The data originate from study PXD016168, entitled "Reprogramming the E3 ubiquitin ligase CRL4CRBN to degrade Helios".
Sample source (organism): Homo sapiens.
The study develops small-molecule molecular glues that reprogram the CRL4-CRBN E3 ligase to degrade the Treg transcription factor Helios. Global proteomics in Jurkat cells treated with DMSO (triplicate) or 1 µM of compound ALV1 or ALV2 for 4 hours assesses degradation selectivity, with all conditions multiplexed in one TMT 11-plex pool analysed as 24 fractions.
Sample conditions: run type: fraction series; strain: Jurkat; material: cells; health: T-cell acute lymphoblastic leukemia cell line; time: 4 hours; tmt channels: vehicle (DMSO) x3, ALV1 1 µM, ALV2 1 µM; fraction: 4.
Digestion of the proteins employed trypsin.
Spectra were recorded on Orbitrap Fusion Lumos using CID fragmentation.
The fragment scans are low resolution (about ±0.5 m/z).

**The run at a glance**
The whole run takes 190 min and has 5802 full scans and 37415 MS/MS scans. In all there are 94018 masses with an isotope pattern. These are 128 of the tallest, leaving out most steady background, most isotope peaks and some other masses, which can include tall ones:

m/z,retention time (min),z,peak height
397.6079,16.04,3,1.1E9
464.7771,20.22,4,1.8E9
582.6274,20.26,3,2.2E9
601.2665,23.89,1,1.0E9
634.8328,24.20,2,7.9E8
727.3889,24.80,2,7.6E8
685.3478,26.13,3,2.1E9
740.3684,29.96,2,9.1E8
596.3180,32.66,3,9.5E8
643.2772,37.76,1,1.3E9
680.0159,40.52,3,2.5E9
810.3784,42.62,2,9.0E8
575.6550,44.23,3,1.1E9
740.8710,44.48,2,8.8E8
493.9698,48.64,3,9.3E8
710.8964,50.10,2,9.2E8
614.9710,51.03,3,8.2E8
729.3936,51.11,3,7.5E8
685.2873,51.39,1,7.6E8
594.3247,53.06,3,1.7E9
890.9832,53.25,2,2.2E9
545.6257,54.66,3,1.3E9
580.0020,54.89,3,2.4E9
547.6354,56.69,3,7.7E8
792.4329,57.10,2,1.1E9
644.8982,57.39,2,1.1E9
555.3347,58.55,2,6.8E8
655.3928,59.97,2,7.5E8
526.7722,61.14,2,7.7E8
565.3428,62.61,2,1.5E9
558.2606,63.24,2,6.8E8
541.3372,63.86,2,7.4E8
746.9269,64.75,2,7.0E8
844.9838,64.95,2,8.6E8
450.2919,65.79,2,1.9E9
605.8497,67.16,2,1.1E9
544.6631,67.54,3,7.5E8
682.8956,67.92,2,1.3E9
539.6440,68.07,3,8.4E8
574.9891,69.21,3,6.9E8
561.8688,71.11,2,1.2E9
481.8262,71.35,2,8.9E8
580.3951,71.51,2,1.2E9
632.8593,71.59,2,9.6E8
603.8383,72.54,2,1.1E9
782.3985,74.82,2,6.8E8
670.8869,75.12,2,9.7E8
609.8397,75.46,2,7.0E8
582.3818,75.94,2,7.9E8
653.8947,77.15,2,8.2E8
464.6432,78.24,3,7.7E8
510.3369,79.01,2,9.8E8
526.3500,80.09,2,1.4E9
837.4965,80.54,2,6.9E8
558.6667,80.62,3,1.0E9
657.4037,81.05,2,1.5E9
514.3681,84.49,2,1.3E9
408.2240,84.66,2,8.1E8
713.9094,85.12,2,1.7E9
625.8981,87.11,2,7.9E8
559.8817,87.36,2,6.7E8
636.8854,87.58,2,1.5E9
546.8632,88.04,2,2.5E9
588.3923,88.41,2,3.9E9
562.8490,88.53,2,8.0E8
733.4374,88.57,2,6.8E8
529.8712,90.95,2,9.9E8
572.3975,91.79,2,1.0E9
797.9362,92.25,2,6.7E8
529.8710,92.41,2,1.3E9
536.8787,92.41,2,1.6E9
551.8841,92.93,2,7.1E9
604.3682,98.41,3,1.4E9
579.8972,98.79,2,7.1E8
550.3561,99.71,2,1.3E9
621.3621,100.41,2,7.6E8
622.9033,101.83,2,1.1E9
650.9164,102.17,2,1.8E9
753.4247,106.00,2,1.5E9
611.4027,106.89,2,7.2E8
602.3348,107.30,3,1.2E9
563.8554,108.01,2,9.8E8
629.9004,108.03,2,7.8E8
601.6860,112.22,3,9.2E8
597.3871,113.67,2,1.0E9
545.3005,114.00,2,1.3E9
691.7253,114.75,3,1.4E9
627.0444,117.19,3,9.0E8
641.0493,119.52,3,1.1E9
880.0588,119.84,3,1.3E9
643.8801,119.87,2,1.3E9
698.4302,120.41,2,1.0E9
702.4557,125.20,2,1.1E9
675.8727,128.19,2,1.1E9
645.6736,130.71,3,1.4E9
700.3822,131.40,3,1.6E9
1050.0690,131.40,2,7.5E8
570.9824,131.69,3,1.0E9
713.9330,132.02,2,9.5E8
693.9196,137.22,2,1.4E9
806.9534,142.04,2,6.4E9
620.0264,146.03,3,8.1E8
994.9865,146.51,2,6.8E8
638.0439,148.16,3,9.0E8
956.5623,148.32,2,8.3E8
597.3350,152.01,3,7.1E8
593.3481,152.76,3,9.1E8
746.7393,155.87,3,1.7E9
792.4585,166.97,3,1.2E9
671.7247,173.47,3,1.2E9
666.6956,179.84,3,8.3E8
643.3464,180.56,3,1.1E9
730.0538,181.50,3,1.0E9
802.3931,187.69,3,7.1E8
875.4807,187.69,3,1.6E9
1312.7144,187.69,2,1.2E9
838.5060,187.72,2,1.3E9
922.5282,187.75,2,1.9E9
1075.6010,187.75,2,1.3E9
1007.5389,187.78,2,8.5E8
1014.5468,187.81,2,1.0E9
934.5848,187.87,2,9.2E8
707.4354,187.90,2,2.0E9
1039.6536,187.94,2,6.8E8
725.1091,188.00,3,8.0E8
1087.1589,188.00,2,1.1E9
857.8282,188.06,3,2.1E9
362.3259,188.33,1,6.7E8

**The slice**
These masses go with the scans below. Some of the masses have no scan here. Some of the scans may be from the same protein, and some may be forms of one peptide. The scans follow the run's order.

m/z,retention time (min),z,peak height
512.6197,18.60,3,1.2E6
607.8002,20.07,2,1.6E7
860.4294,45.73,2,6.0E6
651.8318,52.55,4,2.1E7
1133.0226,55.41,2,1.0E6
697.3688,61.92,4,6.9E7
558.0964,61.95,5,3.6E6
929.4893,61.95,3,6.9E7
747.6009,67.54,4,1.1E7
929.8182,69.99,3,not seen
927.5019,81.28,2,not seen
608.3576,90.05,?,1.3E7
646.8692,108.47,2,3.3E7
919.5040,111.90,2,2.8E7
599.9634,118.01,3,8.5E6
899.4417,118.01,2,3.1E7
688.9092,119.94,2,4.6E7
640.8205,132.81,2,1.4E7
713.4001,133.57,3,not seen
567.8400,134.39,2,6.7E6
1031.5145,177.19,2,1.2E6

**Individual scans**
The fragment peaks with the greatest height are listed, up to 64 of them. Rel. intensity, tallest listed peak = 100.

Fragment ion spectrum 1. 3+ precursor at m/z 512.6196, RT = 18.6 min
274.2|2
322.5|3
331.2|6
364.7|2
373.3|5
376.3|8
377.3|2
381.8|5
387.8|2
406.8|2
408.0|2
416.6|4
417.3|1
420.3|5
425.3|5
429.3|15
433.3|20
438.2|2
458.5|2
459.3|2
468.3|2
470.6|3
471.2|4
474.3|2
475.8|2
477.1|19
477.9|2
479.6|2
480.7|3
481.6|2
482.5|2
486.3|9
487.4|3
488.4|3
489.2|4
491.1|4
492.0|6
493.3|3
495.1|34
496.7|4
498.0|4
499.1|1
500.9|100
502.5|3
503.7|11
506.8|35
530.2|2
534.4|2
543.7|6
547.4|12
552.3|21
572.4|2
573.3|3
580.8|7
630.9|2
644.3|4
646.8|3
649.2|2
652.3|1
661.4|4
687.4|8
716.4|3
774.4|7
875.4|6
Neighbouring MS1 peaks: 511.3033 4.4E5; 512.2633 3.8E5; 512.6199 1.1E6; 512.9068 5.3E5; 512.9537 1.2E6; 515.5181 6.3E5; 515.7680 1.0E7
Best match: (+229.16)-LQSESTNNGK(+229.16) (prob. 99%)
Ion assignments:
274.2|2 unassigned
322.5|3 unassigned
331.2|6 unassigned
364.7|2 unassigned
373.3|5 unassigned
376.3|8 y1
377.3|2 y1 iso1
381.8|5 y5++
387.8|2 b5++
406.8|2 unassigned
408.0|2 unassigned
416.6|4 unassigned
417.3|1 unassigned
420.3|5 unassigned
425.3|5 y6++
429.3|15 b6-H2O++
433.3|20 y2
438.2|2 unassigned
458.5|2 unassigned
459.3|2 unassigned
468.3|2 unassigned
470.6|3 unassigned
471.2|4 b2
474.3|2 unassigned
475.8|2 unassigned
477.1|19 unassigned
477.9|2 unassigned
479.6|2 unassigned
480.7|3 unassigned
481.6|2 unassigned
482.5|2 unassigned
486.3|9 b7-H2O++
487.4|3 unassigned
488.4|3 unassigned
489.2|4 unassigned
491.1|4 unassigned
492.0|6 unassigned
493.3|3 unassigned
495.1|34 b7++
496.7|4 unassigned
498.0|4 unassigned
499.1|1 unassigned
500.9|100 unassigned
502.5|3 unassigned
503.7|11 unassigned
506.8|35 precursor-H2O+++
530.2|2 unassigned
534.4|2 unassigned
543.7|6 unassigned
547.4|12 y3
552.3|21 b8++
572.4|2 unassigned
573.3|3 unassigned
580.8|7 b9++
630.9|2 unassigned
644.3|4 y4-NH3
646.8|3 unassigned
649.2|2 unassigned
652.3|1 unassigned
661.4|4 y4
687.4|8 b4
716.4|3 unassigned
774.4|7 b5
875.4|6 b6

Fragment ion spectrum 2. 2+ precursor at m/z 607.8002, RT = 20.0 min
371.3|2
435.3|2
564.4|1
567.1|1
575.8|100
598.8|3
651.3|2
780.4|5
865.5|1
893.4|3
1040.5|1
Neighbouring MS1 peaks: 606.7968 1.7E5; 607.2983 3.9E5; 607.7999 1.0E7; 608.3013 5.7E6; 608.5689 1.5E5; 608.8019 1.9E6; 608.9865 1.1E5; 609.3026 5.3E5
Best match: (+229.16)-EYEEIM(+15.99)R (prob. 90%)
Ion assignments:
371.3|2 unassigned
435.3|2 y3
564.4|1 unassigned
567.1|1 unassigned
575.8|100 unassigned
598.8|3 precursor-H2O++
651.3|2 b3
780.4|5 b4
865.5|1 unassigned
893.4|3 b5
1040.5|1 b6

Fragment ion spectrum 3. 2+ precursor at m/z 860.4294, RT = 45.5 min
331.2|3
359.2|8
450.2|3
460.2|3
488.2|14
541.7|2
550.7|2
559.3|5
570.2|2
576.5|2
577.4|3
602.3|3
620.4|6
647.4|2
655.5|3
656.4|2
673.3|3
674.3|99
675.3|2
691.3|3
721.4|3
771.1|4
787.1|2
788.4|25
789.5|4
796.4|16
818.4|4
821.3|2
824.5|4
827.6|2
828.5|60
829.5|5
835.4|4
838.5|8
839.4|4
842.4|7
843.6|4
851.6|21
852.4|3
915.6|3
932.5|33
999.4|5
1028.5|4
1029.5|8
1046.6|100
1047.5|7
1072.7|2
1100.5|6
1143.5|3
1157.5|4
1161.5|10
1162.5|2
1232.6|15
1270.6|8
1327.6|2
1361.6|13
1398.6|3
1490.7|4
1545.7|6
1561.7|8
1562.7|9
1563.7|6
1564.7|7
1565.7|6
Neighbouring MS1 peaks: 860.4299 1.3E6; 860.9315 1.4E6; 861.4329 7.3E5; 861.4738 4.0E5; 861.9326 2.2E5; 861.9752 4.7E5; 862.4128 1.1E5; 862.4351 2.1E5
Best match: (+229.16)-EEADNPNTGIGAFR (prob. 99%)
Ion assignments:
331.2|3 a1
359.2|8 b1
450.2|3 y4
460.2|3 a2
488.2|14 b2
541.7|2 unassigned
550.7|2 unassigned
559.3|5 b3
570.2|2 unassigned
576.5|2 unassigned
577.4|3 unassigned
602.3|3 y6-H2O
620.4|6 y6
647.4|2 unassigned
655.5|3 unassigned
656.4|2 unassigned
673.3|3 unassigned
674.3|99 b4
675.3|2 b4 iso1
691.3|3 unassigned
721.4|3 y7
771.1|4 unassigned
787.1|2 unassigned
788.4|25 b5
789.5|4 b5 iso1
796.4|16 unassigned
818.4|4 y8-NH3
821.3|2 unassigned
824.5|4 unassigned
827.6|2 unassigned
828.5|60 unassigned
829.5|5 unassigned
835.4|4 y8
838.5|8 unassigned
839.4|4 unassigned
842.4|7 unassigned
843.6|4 unassigned
851.6|21 precursor-H2O++
852.4|3 unassigned
915.6|3 unassigned
932.5|33 y9
999.4|5 b7
1028.5|4 y10-H2O
1029.5|8 y10-NH3
1046.6|100 y10
1047.5|7 y10 iso1
1072.7|2 unassigned
1100.5|6 b8
1143.5|3 y11-H2O
1157.5|4 b9
1161.5|10 y11
1162.5|2 y11 iso1
1232.6|15 y12
1270.6|8 b10
1327.6|2 b11
1361.6|13 y13
1398.6|3 b12
1490.7|4 unassigned
1545.7|6 b13
1561.7|8 unassigned
1562.7|9 unassigned
1563.7|6 unassigned
1564.7|7 unassigned
1565.7|6 unassigned

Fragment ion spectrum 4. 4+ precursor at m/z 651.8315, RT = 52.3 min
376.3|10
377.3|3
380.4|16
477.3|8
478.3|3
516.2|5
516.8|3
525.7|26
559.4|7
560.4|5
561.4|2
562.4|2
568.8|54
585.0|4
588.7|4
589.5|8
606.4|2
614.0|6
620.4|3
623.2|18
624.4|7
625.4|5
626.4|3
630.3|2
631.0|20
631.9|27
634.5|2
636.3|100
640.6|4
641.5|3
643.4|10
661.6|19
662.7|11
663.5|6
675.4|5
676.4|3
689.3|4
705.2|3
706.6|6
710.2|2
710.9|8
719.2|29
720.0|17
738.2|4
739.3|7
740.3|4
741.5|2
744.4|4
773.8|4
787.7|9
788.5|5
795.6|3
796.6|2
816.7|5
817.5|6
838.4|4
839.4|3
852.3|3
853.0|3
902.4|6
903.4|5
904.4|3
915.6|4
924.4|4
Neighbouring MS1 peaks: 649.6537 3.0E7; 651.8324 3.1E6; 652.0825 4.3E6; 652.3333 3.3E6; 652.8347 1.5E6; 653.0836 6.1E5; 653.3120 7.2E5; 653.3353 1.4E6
Best match: (+229.16)-K(+229.16)GDQC(+57.02)EFLHEYDM(+15.99)TK(+229.16) (prob. 99%)
Ion assignments:
376.3|10 y1
377.3|3 y1 iso1
380.4|16 b3++
477.3|8 y2
478.3|3 y2 iso1
516.2|5 unassigned
516.8|3 unassigned
525.7|26 unassigned
559.4|7 a1
560.4|5 unassigned
561.4|2 unassigned
562.4|2 unassigned
568.8|54 b10+++
585.0|4 unassigned
588.7|4 unassigned
589.5|8 unassigned
606.4|2 unassigned
614.0|6 unassigned
620.4|3 unassigned
623.2|18 unassigned
624.4|7 unassigned
625.4|5 unassigned
626.4|3 unassigned
630.3|2 unassigned
631.0|20 unassigned
631.9|27 unassigned
634.5|2 unassigned
636.3|100 unassigned
640.6|4 unassigned
641.5|3 unassigned
643.4|10 unassigned
661.6|19 unassigned
662.7|11 unassigned
663.5|6 unassigned
675.4|5 unassigned
676.4|3 unassigned
689.3|4 unassigned
705.2|3 unassigned
706.6|6 unassigned
710.2|2 unassigned
710.9|8 unassigned
719.2|29 b8++
720.0|17 unassigned
738.2|4 unassigned
739.3|7 y4
740.3|4 y4 iso1
741.5|2 unassigned
744.4|4 unassigned
773.8|4 unassigned
787.7|9 b9++
788.5|5 unassigned
795.6|3 unassigned
796.6|2 unassigned
816.7|5 unassigned
817.5|6 unassigned
838.4|4 unassigned
839.4|3 unassigned
852.3|3 unassigned
853.0|3 unassigned
902.4|6 y5
903.4|5 unassigned
904.4|3 unassigned
915.6|4 unassigned
924.4|4 unassigned

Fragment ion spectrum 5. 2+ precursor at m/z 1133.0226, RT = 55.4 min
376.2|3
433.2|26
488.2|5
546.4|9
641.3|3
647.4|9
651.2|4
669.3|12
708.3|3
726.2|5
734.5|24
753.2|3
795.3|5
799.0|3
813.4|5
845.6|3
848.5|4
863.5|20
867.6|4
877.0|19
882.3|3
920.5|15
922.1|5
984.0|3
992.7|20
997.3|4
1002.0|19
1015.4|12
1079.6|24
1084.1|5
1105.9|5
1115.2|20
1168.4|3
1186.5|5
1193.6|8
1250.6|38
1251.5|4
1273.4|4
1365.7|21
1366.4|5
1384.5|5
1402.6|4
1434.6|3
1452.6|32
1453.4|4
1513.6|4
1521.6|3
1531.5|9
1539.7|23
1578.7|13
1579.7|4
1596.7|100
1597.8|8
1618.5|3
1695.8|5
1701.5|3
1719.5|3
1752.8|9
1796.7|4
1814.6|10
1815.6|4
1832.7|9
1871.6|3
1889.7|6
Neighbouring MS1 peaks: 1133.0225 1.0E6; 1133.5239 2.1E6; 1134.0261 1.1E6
Best match: FDYSGVGSSDGNSEESTLGK(+229.16) (prob. 99%)
Ion assignments:
376.2|3 y1
433.2|26 y2
488.2|5 unassigned
546.4|9 y3
641.3|3 a6
647.4|9 y4
651.2|4 b6-H2O
669.3|12 b6
708.3|3 b7-H2O
726.2|5 b7
734.5|24 y5
753.2|3 unassigned
795.3|5 b8-H2O
799.0|3 y14++
813.4|5 b8
845.6|3 y6-H2O
848.5|4 y15++
863.5|20 y6
867.6|4 unassigned
877.0|19 y16++
882.3|3 b9-H2O
920.5|15 y17++
922.1|5 unassigned
984.0|3 unassigned
992.7|20 y7
997.3|4 b10-H2O
1002.0|19 y18++
1015.4|12 b10
1079.6|24 y8
1084.1|5 unassigned
1105.9|5 unassigned
1115.2|20 unassigned
1168.4|3 b12-H2O
1186.5|5 b12
1193.6|8 y9
1250.6|38 y10
1251.5|4 y10 iso1
1273.4|4 b13
1365.7|21 y11
1366.4|5 unassigned
1384.5|5 b14-H2O
1402.6|4 b14
1434.6|3 y12-H2O
1452.6|32 y12
1453.4|4 unassigned
1513.6|4 b15-H2O
1521.6|3 y13-H2O
1531.5|9 b15
1539.7|23 y13
1578.7|13 y14-H2O
1579.7|4 unassigned
1596.7|100 y14
1597.8|8 y14 iso1
1618.5|3 b16
1695.8|5 y15
1701.5|3 b17-H2O
1719.5|3 unassigned
1752.8|9 y16
1796.7|4 unassigned
1814.6|10 b18-H2O
1815.6|4 b18-H2O iso1
1832.7|9 b18
1871.6|3 b19-H2O
1889.7|6 b19

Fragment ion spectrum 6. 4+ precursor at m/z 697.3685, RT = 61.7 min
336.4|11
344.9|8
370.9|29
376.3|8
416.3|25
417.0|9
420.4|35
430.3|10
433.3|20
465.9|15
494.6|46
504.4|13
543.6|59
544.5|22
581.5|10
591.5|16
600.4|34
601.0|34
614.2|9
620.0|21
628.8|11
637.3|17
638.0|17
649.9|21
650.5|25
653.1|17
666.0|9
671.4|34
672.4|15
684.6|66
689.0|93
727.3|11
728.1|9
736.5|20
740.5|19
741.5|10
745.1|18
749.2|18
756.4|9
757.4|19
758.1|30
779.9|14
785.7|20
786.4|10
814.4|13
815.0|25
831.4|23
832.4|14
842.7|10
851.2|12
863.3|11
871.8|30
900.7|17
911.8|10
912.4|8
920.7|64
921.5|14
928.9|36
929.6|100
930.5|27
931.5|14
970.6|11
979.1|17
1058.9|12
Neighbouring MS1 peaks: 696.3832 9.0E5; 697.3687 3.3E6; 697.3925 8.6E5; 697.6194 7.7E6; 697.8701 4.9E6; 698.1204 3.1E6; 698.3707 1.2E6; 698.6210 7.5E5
Best match: (+229.16)-EAIQC(+57.02)VDNNQSVLVSAHTSAGK(+229.16) (prob. 99%)
Ion assignments:
336.4|11 unassigned
344.9|8 unassigned
370.9|29 unassigned
376.3|8 y1
416.3|25 y2-NH3 or b5++
417.0|9 unassigned
420.4|35 unassigned
430.3|10 b2
433.3|20 y2
465.9|15 unassigned
494.6|46 unassigned
504.4|13 y3
543.6|59 y14+++
544.5|22 unassigned
581.5|10 unassigned
591.5|16 unassigned
600.4|34 y10++
601.0|34 unassigned
614.2|9 unassigned
620.0|21 unassigned
628.8|11 unassigned
637.3|17 unassigned
638.0|17 unassigned
649.9|21 y11++
650.5|25 unassigned
653.1|17 unassigned
666.0|9 unassigned
671.4|34 b4
672.4|15 b4 iso1
684.6|66 unassigned
689.0|93 unassigned
727.3|11 unassigned
728.1|9 unassigned
736.5|20 unassigned
740.5|19 unassigned
741.5|10 unassigned
745.1|18 b11++
749.2|18 unassigned
756.4|9 unassigned
757.4|19 y13++
758.1|30 unassigned
779.9|14 unassigned
785.7|20 unassigned
786.4|10 unassigned
814.4|13 b5-NH3 or y14++
815.0|25 unassigned
831.4|23 b5
832.4|14 b5 iso1
842.7|10 unassigned
851.2|12 b13++
863.3|11 unassigned
871.8|30 y15++
900.7|17 unassigned
911.8|10 unassigned
912.4|8 unassigned
920.7|64 unassigned
921.5|14 unassigned
928.9|36 y16++
929.6|100 unassigned
930.5|27 unassigned
931.5|14 unassigned
970.6|11 y8-NH3 or b16-H2O++
979.1|17 unassigned
1058.9|12 unassigned

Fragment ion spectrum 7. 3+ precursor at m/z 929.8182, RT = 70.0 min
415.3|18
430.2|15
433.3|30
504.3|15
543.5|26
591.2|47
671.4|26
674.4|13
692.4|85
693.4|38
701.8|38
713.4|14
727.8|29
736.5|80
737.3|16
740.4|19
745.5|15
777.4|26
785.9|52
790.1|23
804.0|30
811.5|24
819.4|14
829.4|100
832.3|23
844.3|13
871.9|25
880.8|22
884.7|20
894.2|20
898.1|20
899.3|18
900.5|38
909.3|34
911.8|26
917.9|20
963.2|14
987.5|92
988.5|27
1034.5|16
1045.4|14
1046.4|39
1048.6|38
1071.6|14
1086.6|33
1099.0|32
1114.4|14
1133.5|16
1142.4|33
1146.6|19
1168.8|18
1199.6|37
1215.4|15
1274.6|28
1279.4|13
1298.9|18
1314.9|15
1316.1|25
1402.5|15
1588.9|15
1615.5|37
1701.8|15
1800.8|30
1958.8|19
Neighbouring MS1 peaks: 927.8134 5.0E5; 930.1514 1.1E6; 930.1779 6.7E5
Against scan 6, this peptide measures about 0.99 Da heavier. Shared peaks include that scan's b2, b4, b11++, y2, y3 and y15++.
Best match: (+229.16)-EAIQC(+57.02)VDNN(+0.98)QSVLVSAHTSAGK(+229.16) (prob. 50%); or (+229.16)-EAIQC(+57.02)VDN(+0.98)NQSVLVSAHTSAGK(+229.16) (prob. 40%)
Ion assignments, taking the likeliest candidate:
415.3|18 y6++ or y2-H2O
430.2|15 b2
433.3|30 y2
504.3|15 y3
543.5|26 unassigned
591.2|47 y4
671.4|26 b4
674.4|13 y5-H2O
692.4|85 y5
693.4|38 unassigned
701.8|38 b10++
713.4|14 unassigned
727.8|29 unassigned
736.5|80 b11-H2O++
737.3|16 unassigned
740.4|19 unassigned
745.5|15 b11++
777.4|26 unassigned
785.9|52 b12-H2O++
790.1|23 unassigned
804.0|30 unassigned
811.5|24 y6-H2O
819.4|14 unassigned
829.4|100 y6
832.3|23 unassigned
844.3|13 unassigned
871.9|25 y15++
880.8|22 unassigned
884.7|20 unassigned
894.2|20 unassigned
898.1|20 unassigned
899.3|18 unassigned
900.5|38 y7
909.3|34 unassigned
911.8|26 unassigned
917.9|20 unassigned
963.2|14 unassigned
987.5|92 y8
988.5|27 y8 iso1
1034.5|16 unassigned
1045.4|14 b7
1046.4|39 unassigned
1048.6|38 b17++
1071.6|14 unassigned
1086.6|33 y9
1099.0|32 b18++
1114.4|14 unassigned
1133.5|16 b19-H2O++
1142.4|33 b19++
1146.6|19 unassigned
1168.8|18 unassigned
1199.6|37 y10
1215.4|15 y21++
1274.6|28 b9
1279.4|13 unassigned
1298.9|18 y11
1314.9|15 unassigned
1316.1|25 unassigned
1402.5|15 b10
1588.9|15 unassigned
1615.5|37 unassigned
1701.8|15 b13
1800.8|30 b14
1958.8|19 b16

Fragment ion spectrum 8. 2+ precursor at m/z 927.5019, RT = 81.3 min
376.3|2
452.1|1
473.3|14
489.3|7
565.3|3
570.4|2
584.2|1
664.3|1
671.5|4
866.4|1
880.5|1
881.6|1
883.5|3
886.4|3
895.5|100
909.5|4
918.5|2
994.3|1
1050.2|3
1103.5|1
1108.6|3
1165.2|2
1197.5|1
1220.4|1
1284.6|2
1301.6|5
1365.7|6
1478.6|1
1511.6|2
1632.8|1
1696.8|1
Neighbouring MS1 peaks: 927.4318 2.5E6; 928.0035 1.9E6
Best match: (+229.16)-LGGISSTEEM(+15.99)DLK(+229.16) (prob. 90%)
Ion assignments:
376.3|2 y1
452.1|1 unassigned
473.3|14 unassigned
489.3|7 y2
565.3|3 unassigned
570.4|2 b4
584.2|1 unassigned
664.3|1 unassigned
671.5|4 unassigned
866.4|1 unassigned
880.5|1 y5
881.6|1 unassigned
883.5|3 unassigned
886.4|3 unassigned
895.5|100 unassigned
909.5|4 unassigned
918.5|2 precursor-H2O++
994.3|1 unassigned
1050.2|3 unassigned
1103.5|1 b9
1108.6|3 unassigned
1165.2|2 unassigned
1197.5|1 unassigned
1220.4|1 unassigned
1284.6|2 unassigned
1301.6|5 unassigned
1365.7|6 b11
1478.6|1 unassigned
1511.6|2 unassigned
1632.8|1 unassigned
1696.8|1 unassigned

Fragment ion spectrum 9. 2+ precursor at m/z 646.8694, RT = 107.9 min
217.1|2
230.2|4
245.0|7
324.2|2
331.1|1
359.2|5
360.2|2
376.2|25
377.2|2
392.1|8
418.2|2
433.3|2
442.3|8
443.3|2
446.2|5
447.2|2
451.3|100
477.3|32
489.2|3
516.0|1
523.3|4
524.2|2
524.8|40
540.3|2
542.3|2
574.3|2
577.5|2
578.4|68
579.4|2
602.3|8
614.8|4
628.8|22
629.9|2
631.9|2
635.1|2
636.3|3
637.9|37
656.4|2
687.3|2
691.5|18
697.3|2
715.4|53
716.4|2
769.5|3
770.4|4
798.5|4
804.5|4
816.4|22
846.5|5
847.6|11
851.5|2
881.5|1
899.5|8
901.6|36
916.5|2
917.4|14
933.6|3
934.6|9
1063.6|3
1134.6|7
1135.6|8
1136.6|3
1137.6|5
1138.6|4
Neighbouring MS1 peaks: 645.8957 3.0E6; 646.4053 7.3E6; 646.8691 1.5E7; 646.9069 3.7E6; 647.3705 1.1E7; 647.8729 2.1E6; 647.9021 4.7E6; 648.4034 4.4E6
Best match: DEFPLLTTK(+229.16) (prob. 99%)
Ion assignments:
217.1|2 a2
230.2|4 unassigned
245.0|7 b2
324.2|2 unassigned
331.1|1 unassigned
359.2|5 y1-NH3
360.2|2 y1-NH3 iso1
376.2|25 y1
377.2|2 y1 iso1
392.1|8 b3
418.2|2 unassigned
433.3|2 unassigned
442.3|8 y6-H2O++
443.3|2 unassigned
446.2|5 unassigned
447.2|2 unassigned
451.3|100 y6++
477.3|32 y2
489.2|3 b4
516.0|1 unassigned
523.3|4 unassigned
524.2|2 unassigned
524.8|40 y7++
540.3|2 unassigned
542.3|2 unassigned
574.3|2 a5
577.5|2 unassigned
578.4|68 y3
579.4|2 y3 iso1
602.3|8 b5
614.8|4 unassigned
628.8|22 unassigned
629.9|2 unassigned
631.9|2 unassigned
635.1|2 unassigned
636.3|3 unassigned
637.9|37 precursor-H2O++
656.4|2 unassigned
687.3|2 unassigned
691.5|18 y4
697.3|2 b6-H2O
715.4|53 b6
716.4|2 b6 iso1
769.5|3 unassigned
770.4|4 unassigned
798.5|4 b7-H2O
804.5|4 y5
816.4|22 b7
846.5|5 unassigned
847.6|11 unassigned
851.5|2 unassigned
881.5|1 unassigned
899.5|8 b8-H2O
901.6|36 y6
916.5|2 unassigned
917.4|14 b8
933.6|3 unassigned
934.6|9 unassigned
1063.6|3 unassigned
1134.6|7 unassigned
1135.6|8 unassigned
1136.6|3 unassigned
1137.6|5 unassigned
1138.6|4 unassigned

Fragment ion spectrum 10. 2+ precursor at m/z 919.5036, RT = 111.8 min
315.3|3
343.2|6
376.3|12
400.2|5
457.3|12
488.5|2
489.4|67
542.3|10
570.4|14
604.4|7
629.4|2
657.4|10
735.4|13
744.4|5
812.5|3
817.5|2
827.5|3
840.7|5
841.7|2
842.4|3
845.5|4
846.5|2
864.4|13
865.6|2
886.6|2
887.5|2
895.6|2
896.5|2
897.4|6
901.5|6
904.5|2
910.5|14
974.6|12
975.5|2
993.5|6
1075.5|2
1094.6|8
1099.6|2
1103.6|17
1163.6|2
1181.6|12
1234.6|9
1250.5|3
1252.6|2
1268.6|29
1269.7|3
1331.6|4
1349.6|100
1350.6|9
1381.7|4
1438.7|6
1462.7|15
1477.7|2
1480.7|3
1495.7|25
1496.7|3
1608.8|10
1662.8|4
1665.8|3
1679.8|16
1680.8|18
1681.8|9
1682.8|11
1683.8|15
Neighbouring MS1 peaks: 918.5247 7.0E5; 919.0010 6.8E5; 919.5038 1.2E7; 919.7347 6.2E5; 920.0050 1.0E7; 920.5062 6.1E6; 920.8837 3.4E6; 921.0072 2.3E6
Compared with scan 8, the neutral mass is about 16.00 Da lighter. Shared peaks include that scan's b4, b9, y1 and y2. Moved by the same mass: that scan's b11 to 1349.6, y5 to 864.4.
Best match: (+229.16)-LGGISSTEEMDLK(+229.16) (prob. 99%)
Ion assignments:
315.3|3 a1
343.2|6 b1
376.3|12 y1
400.2|5 b2
457.3|12 b3
488.5|2 unassigned
489.4|67 y2
542.3|10 a4
570.4|14 b4
604.4|7 y3
629.4|2 a5
657.4|10 b5
735.4|13 y4
744.4|5 b6
812.5|3 unassigned
817.5|2 a7
827.5|3 b7-H2O
840.7|5 unassigned
841.7|2 unassigned
842.4|3 unassigned
845.5|4 b7
846.5|2 unassigned
864.4|13 y5
865.6|2 y5 iso1
886.6|2 unassigned
887.5|2 unassigned
895.6|2 unassigned
896.5|2 unassigned
897.4|6 unassigned
901.5|6 unassigned
904.5|2 unassigned
910.5|14 precursor-H2O++
974.6|12 b8
975.5|2 unassigned
993.5|6 y6
1075.5|2 unassigned
1094.6|8 y7
1099.6|2 unassigned
1103.6|17 b9
1163.6|2 y8-H2O
1181.6|12 y8
1234.6|9 b10
1250.5|3 y9-H2O
1252.6|2 unassigned
1268.6|29 y9
1269.7|3 y9 iso1
1331.6|4 b11-H2O
1349.6|100 b11
1350.6|9 b11 iso1
1381.7|4 y10
1438.7|6 y11
1462.7|15 b12
1477.7|2 y12-H2O
1480.7|3 unassigned
1495.7|25 y12
1496.7|3 y12 iso1
1608.8|10 unassigned
1662.8|4 unassigned
1665.8|3 unassigned
1679.8|16 unassigned
1680.8|18 unassigned
1681.8|9 unassigned
1682.8|11 unassigned
1683.8|15 unassigned

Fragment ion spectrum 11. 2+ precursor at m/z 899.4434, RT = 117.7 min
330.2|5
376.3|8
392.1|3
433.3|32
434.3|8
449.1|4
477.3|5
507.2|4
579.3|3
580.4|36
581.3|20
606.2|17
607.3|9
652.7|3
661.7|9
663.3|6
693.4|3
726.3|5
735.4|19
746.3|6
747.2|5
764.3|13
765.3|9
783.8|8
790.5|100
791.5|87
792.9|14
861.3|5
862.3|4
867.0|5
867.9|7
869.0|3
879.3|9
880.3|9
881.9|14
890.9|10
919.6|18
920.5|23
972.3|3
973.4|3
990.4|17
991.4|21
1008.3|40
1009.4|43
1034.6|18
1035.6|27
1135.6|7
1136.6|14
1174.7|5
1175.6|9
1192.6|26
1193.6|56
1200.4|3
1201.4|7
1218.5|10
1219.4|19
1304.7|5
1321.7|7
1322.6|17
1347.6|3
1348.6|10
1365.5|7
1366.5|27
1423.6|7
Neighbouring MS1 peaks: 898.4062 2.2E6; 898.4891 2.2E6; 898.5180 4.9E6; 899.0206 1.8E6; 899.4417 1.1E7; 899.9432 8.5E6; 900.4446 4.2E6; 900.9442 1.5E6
Best match: DVDFEGTDEPIFGK(+229.16) (prob. 99%)
Ion assignments:
330.2|5 b3
376.3|8 y1
392.1|3 unassigned
433.3|32 y2
434.3|8 y2 iso1
449.1|4 a4
477.3|5 b4
507.2|4 unassigned
579.3|3 unassigned
580.4|36 y3
581.3|20 unassigned
606.2|17 b5
607.3|9 unassigned
652.7|3 unassigned
661.7|9 unassigned
663.3|6 b6
693.4|3 y4
726.3|5 unassigned
735.4|19 y11++
746.3|6 b7-H2O
747.2|5 unassigned
764.3|13 b7
765.3|9 unassigned
783.8|8 unassigned
790.5|100 y5
791.5|87 unassigned
792.9|14 y12++
861.3|5 b8-H2O
862.3|4 unassigned
867.0|5 unassigned
867.9|7 unassigned
869.0|3 unassigned
879.3|9 b8
880.3|9 unassigned
881.9|14 unassigned
890.9|10 unassigned
919.6|18 y6
920.5|23 unassigned
972.3|3 unassigned
973.4|3 unassigned
990.4|17 b9-H2O
991.4|21 unassigned
1008.3|40 b9
1009.4|43 unassigned
1034.6|18 y7
1035.6|27 unassigned
1135.6|7 y8
1136.6|14 unassigned
1174.7|5 y9-H2O
1175.6|9 y9-NH3
1192.6|26 y9
1193.6|56 unassigned
1200.4|3 b11-H2O
1201.4|7 unassigned
1218.5|10 b11
1219.4|19 unassigned
1304.7|5 y10-NH3
1321.7|7 y10
1322.6|17 unassigned
1347.6|3 b12-H2O
1348.6|10 unassigned
1365.5|7 b12
1366.5|27 unassigned
1423.6|7 unassigned

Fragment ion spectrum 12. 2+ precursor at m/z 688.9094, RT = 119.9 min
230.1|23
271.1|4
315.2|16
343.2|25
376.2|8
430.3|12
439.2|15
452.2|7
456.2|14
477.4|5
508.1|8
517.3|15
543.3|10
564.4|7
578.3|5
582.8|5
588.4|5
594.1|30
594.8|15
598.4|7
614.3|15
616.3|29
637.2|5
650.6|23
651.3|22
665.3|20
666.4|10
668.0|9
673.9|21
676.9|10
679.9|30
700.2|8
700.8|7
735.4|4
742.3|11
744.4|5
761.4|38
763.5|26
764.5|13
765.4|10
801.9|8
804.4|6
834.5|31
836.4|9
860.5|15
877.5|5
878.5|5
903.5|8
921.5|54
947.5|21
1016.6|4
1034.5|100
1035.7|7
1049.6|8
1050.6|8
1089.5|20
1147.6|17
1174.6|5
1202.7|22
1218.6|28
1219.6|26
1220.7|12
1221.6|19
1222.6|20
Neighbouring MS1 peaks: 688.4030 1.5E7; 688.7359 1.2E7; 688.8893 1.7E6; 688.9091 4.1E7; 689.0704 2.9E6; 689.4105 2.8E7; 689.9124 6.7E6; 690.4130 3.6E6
Best match: (+229.16)-ISSVFASPALR (prob. 99%)
Ion assignments:
230.1|23 unassigned
271.1|4 y2-NH3
315.2|16 a1
343.2|25 b1
376.2|8 unassigned
430.3|12 b2
439.2|15 y4-NH3
452.2|7 unassigned
456.2|14 y4
477.4|5 unassigned
508.1|8 unassigned
517.3|15 b3
543.3|10 y5
564.4|7 unassigned
578.3|5 unassigned
582.8|5 unassigned
588.4|5 a4
594.1|30 unassigned
594.8|15 unassigned
598.4|7 b4-H2O
614.3|15 y6
616.3|29 b4
637.2|5 unassigned
650.6|23 unassigned
651.3|22 unassigned
665.3|20 unassigned
666.4|10 unassigned
668.0|9 unassigned
673.9|21 unassigned
676.9|10 unassigned
679.9|30 precursor-H2O++
700.2|8 unassigned
700.8|7 unassigned
735.4|4 a5
742.3|11 unassigned
744.4|5 y7-NH3
761.4|38 y7
763.5|26 b5
764.5|13 b5 iso1
765.4|10 unassigned
801.9|8 unassigned
804.4|6 unassigned
834.5|31 b6
836.4|9 unassigned
860.5|15 y8
877.5|5 unassigned
878.5|5 unassigned
903.5|8 b7-H2O
921.5|54 b7
947.5|21 y9
1016.6|4 y10-H2O
1034.5|100 y10
1035.7|7 y10 iso1
1049.6|8 unassigned
1050.6|8 unassigned
1089.5|20 b9
1147.6|17 unassigned
1174.6|5 a10
1202.7|22 b10
1218.6|28 unassigned
1219.6|26 unassigned
1220.7|12 unassigned
1221.6|19 unassigned
1222.6|20 unassigned

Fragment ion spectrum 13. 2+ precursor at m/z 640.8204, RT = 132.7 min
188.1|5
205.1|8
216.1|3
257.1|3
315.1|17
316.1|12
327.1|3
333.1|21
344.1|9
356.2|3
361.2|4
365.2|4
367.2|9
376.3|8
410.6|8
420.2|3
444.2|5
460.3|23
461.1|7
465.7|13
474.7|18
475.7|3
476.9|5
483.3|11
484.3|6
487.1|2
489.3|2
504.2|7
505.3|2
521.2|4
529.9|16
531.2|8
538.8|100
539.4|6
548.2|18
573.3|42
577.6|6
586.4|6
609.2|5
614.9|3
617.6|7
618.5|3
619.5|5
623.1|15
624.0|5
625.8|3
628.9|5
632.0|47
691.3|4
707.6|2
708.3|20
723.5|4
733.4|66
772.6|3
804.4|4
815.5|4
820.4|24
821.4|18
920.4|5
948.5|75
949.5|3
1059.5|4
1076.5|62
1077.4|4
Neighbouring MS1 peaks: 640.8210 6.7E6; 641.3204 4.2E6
Best match: (+229.16)-MVLC(+57.02)SQQW (prob. 99%)
Ion assignments:
188.1|5 y1-NH3
205.1|8 y1
216.1|3 unassigned
257.1|3 unassigned
315.1|17 y2-H2O
316.1|12 unassigned
327.1|3 unassigned
333.1|21 y2
344.1|9 unassigned
356.2|3 unassigned
361.2|4 b1
365.2|4 unassigned
367.2|9 unassigned
376.3|8 unassigned
410.6|8 unassigned
420.2|3 unassigned
444.2|5 y3-NH3
460.3|23 b2
461.1|7 unassigned
465.7|13 unassigned
474.7|18 unassigned
475.7|3 unassigned
476.9|5 unassigned
483.3|11 unassigned
484.3|6 unassigned
487.1|2 unassigned
489.3|2 unassigned
504.2|7 unassigned
505.3|2 unassigned
521.2|4 unassigned
529.9|16 unassigned
531.2|8 y4-NH3
538.8|100 unassigned
539.4|6 unassigned
548.2|18 y4
573.3|42 b3
577.6|6 unassigned
586.4|6 unassigned
609.2|5 unassigned
614.9|3 unassigned
617.6|7 unassigned
618.5|3 unassigned
619.5|5 unassigned
623.1|15 unassigned
624.0|5 unassigned
625.8|3 unassigned
628.9|5 unassigned
632.0|47 precursor-H2O++
691.3|4 y5-NH3
707.6|2 unassigned
708.3|20 y5
723.5|4 unassigned
733.4|66 b4
772.6|3 unassigned
804.4|4 y6-NH3
815.5|4 unassigned
820.4|24 b5
821.4|18 y6
920.4|5 y7
948.5|75 b6
949.5|3 b6 iso1
1059.5|4 b7-NH3
1076.5|62 b7
1077.4|4 b7 iso1

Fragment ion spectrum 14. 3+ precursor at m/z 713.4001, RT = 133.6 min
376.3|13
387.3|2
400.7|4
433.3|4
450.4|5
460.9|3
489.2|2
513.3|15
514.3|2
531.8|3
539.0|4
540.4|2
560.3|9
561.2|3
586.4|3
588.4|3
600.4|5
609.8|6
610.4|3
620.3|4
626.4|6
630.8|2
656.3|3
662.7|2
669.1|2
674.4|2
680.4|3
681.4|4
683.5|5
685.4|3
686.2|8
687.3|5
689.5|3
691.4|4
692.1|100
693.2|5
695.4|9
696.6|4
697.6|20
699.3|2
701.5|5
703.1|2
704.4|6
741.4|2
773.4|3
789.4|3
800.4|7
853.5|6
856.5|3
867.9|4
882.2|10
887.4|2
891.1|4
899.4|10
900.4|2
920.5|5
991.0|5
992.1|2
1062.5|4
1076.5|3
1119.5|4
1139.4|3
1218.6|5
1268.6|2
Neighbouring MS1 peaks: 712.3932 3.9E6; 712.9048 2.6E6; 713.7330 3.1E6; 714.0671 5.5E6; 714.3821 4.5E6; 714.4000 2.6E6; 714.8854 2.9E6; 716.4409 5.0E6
Best match: (+229.16)-QASGNIVYGVFM(+15.99)LHK(+229.16) (prob. 99%)
Ion assignments:
376.3|13 y1
387.3|2 unassigned
400.7|4 unassigned
433.3|4 unassigned
450.4|5 unassigned
460.9|3 unassigned
489.2|2 unassigned
513.3|15 y2
514.3|2 y2 iso1
531.8|3 b8++
539.0|4 unassigned
540.4|2 unassigned
560.3|9 b9++
561.2|3 unassigned
586.4|3 unassigned
588.4|3 unassigned
600.4|5 unassigned
609.8|6 b10++
610.4|3 unassigned
620.3|4 y8++
626.4|6 y3
630.8|2 unassigned
656.3|3 unassigned
662.7|2 unassigned
669.1|2 unassigned
674.4|2 unassigned
680.4|3 unassigned
681.4|4 unassigned
683.5|5 unassigned
685.4|3 unassigned
686.2|8 unassigned
687.3|5 unassigned
689.5|3 unassigned
691.4|4 unassigned
692.1|100 unassigned
693.2|5 unassigned
695.4|9 unassigned
696.6|4 unassigned
697.6|20 unassigned
699.3|2 unassigned
701.5|5 unassigned
703.1|2 unassigned
704.4|6 unassigned
741.4|2 unassigned
773.4|3 y4
789.4|3 unassigned
800.4|7 b6
853.5|6 unassigned
856.5|3 unassigned
867.9|4 unassigned
882.2|10 b14++ or y14-H2O++
887.4|2 unassigned
891.1|4 y14++
899.4|10 b7
900.4|2 b7 iso1
920.5|5 y5
991.0|5 unassigned
992.1|2 unassigned
1062.5|4 b8
1076.5|3 y7
1119.5|4 b9
1139.4|3 unassigned
1218.6|5 b10
1268.6|2 unassigned

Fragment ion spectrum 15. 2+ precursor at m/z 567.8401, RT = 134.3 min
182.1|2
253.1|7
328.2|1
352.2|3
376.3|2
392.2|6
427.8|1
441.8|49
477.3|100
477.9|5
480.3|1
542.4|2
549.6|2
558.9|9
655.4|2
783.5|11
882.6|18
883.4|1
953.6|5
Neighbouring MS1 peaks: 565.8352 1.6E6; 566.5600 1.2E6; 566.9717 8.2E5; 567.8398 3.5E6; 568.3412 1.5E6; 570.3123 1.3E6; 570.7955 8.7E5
Best match: (+229.16)-LAQLQVAY (prob. 99%)
Ion assignments:
182.1|2 y1
253.1|7 y2
328.2|1 unassigned
352.2|3 y3
376.3|2 unassigned
392.2|6 unassigned
427.8|1 unassigned
441.8|49 unassigned
477.3|100 unassigned
477.9|5 unassigned
480.3|1 y4
542.4|2 b3
549.6|2 unassigned
558.9|9 precursor-H2O++
655.4|2 b4
783.5|11 b5
882.6|18 b6
883.4|1 b6 iso1
953.6|5 b7

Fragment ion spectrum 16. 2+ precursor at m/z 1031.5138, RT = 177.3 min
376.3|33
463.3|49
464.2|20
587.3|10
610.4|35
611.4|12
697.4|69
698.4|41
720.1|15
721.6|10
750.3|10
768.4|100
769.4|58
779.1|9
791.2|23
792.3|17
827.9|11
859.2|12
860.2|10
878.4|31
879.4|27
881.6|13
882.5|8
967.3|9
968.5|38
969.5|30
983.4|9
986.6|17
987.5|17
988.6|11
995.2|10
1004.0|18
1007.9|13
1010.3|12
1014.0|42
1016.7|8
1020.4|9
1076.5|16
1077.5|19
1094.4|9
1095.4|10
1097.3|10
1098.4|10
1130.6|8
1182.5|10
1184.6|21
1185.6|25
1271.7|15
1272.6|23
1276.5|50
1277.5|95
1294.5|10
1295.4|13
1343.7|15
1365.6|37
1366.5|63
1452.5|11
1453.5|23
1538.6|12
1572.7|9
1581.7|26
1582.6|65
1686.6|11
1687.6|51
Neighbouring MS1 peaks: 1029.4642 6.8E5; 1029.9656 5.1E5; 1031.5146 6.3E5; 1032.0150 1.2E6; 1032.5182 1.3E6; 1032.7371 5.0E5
Best match: (+42.01)-SFLTNDASSESIASFSK(+229.16) (prob. 99%)
Ion assignments:
376.3|33 y1
463.3|49 y2
464.2|20 y2 iso1
587.3|10 b5-H2O
610.4|35 y3
611.4|12 y3 iso1
697.4|69 y4
698.4|41 y4 iso1
720.1|15 b6
721.6|10 unassigned
750.3|10 unassigned
768.4|100 y5
769.4|58 y5 iso1
779.1|9 unassigned
791.2|23 b7
792.3|17 unassigned
827.9|11 unassigned
859.2|12 unassigned
860.2|10 unassigned
878.4|31 b8
879.4|27 unassigned
881.6|13 y6
882.5|8 y6 iso1
967.3|9 unassigned
968.5|38 y7
969.5|30 y7 iso1
983.4|9 unassigned
986.6|17 unassigned
987.5|17 unassigned
988.6|11 unassigned
995.2|10 unassigned
1004.0|18 unassigned
1007.9|13 unassigned
1010.3|12 unassigned
1014.0|42 unassigned
1016.7|8 unassigned
1020.4|9 unassigned
1076.5|16 b10-H2O
1077.5|19 b10-NH3
1094.4|9 b10
1095.4|10 unassigned
1097.3|10 unassigned
1098.4|10 unassigned
1130.6|8 unassigned
1182.5|10 unassigned
1184.6|21 y9
1185.6|25 unassigned
1271.7|15 y10
1272.6|23 unassigned
1276.5|50 b12-H2O
1277.5|95 b12-NH3
1294.5|10 b12
1295.4|13 unassigned
1343.7|15 unassigned
1365.6|37 b13
1366.5|63 unassigned
1452.5|11 b14
1453.5|23 unassigned
1538.6|12 unassigned
1572.7|9 unassigned
1581.7|26 b15-H2O
1582.6|65 b15-NH3
1686.6|11 b16
1687.6|51 unassigned

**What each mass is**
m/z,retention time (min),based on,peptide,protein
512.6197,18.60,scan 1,(+229.16)-LQSESTNNGK(+229.16),MTREX
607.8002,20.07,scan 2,(+229.16)-EYEEIM(+15.99)R,UBTF
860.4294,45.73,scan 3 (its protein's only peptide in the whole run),(+229.16)-EEADNPNTGIGAFR,LIX1L (rests on one peptide)
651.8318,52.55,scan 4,(+229.16)-K(+229.16)GDQC(+57.02)EFLHEYDM(+15.99)TK(+229.16),CPSF4
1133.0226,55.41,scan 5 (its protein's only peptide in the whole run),FDYSGVGSSDGNSEESTLGK(+229.16),ABHD10 (rests on one peptide)
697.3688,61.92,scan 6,(+229.16)-EAIQC(+57.02)VDNNQSVLVSAHTSAGK(+229.16),MTREX
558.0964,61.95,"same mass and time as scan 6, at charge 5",(+229.16)-EAIQC(+57.02)VDNNQSVLVSAHTSAGK(+229.16),MTREX
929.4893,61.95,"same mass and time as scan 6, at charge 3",(+229.16)-EAIQC(+57.02)VDNNQSVLVSAHTSAGK(+229.16),MTREX
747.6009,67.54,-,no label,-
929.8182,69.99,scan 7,(+229.16)-EAIQC(+57.02)VDNN(+0.98)QSVLVSAHTSAGK(+229.16) (site uncertain),MTREX
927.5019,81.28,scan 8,(+229.16)-LGGISSTEEM(+15.99)DLK(+229.16),RNF40
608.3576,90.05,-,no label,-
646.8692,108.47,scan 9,DEFPLLTTK(+229.16),TYMS
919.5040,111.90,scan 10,(+229.16)-LGGISSTEEMDLK(+229.16),RNF40
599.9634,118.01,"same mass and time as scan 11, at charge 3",DVDFEGTDEPIFGK(+229.16),MTREX
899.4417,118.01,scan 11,DVDFEGTDEPIFGK(+229.16),MTREX
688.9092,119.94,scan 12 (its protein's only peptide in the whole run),(+229.16)-ISSVFASPALR,UBASH3A (rests on one peptide)
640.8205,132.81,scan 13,(+229.16)-MVLC(+57.02)SQQW,UBTF
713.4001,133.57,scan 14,(+229.16)-QASGNIVYGVFM(+15.99)LHK(+229.16),IFI16
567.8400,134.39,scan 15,(+229.16)-LAQLQVAY,IKBKG
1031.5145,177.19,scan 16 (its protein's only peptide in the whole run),(+42.01)-SFLTNDASSESIASFSK(+229.16),STRADA (rests on one peptide)

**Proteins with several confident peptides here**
- Scans 1, 6, 7 and 11: 3 peptides of Exosome RNA helicase MTR4 (MTREX, P42285). These scans cover residues 52-61, 65-78 and 146-167 of its 1042 residues.
- Scans 2 and 13: 2 peptides of Nucleolar transcription factor 1 (UBTF, P17480). These scans cover residues 255-261 and 325-332 of its 764 residues.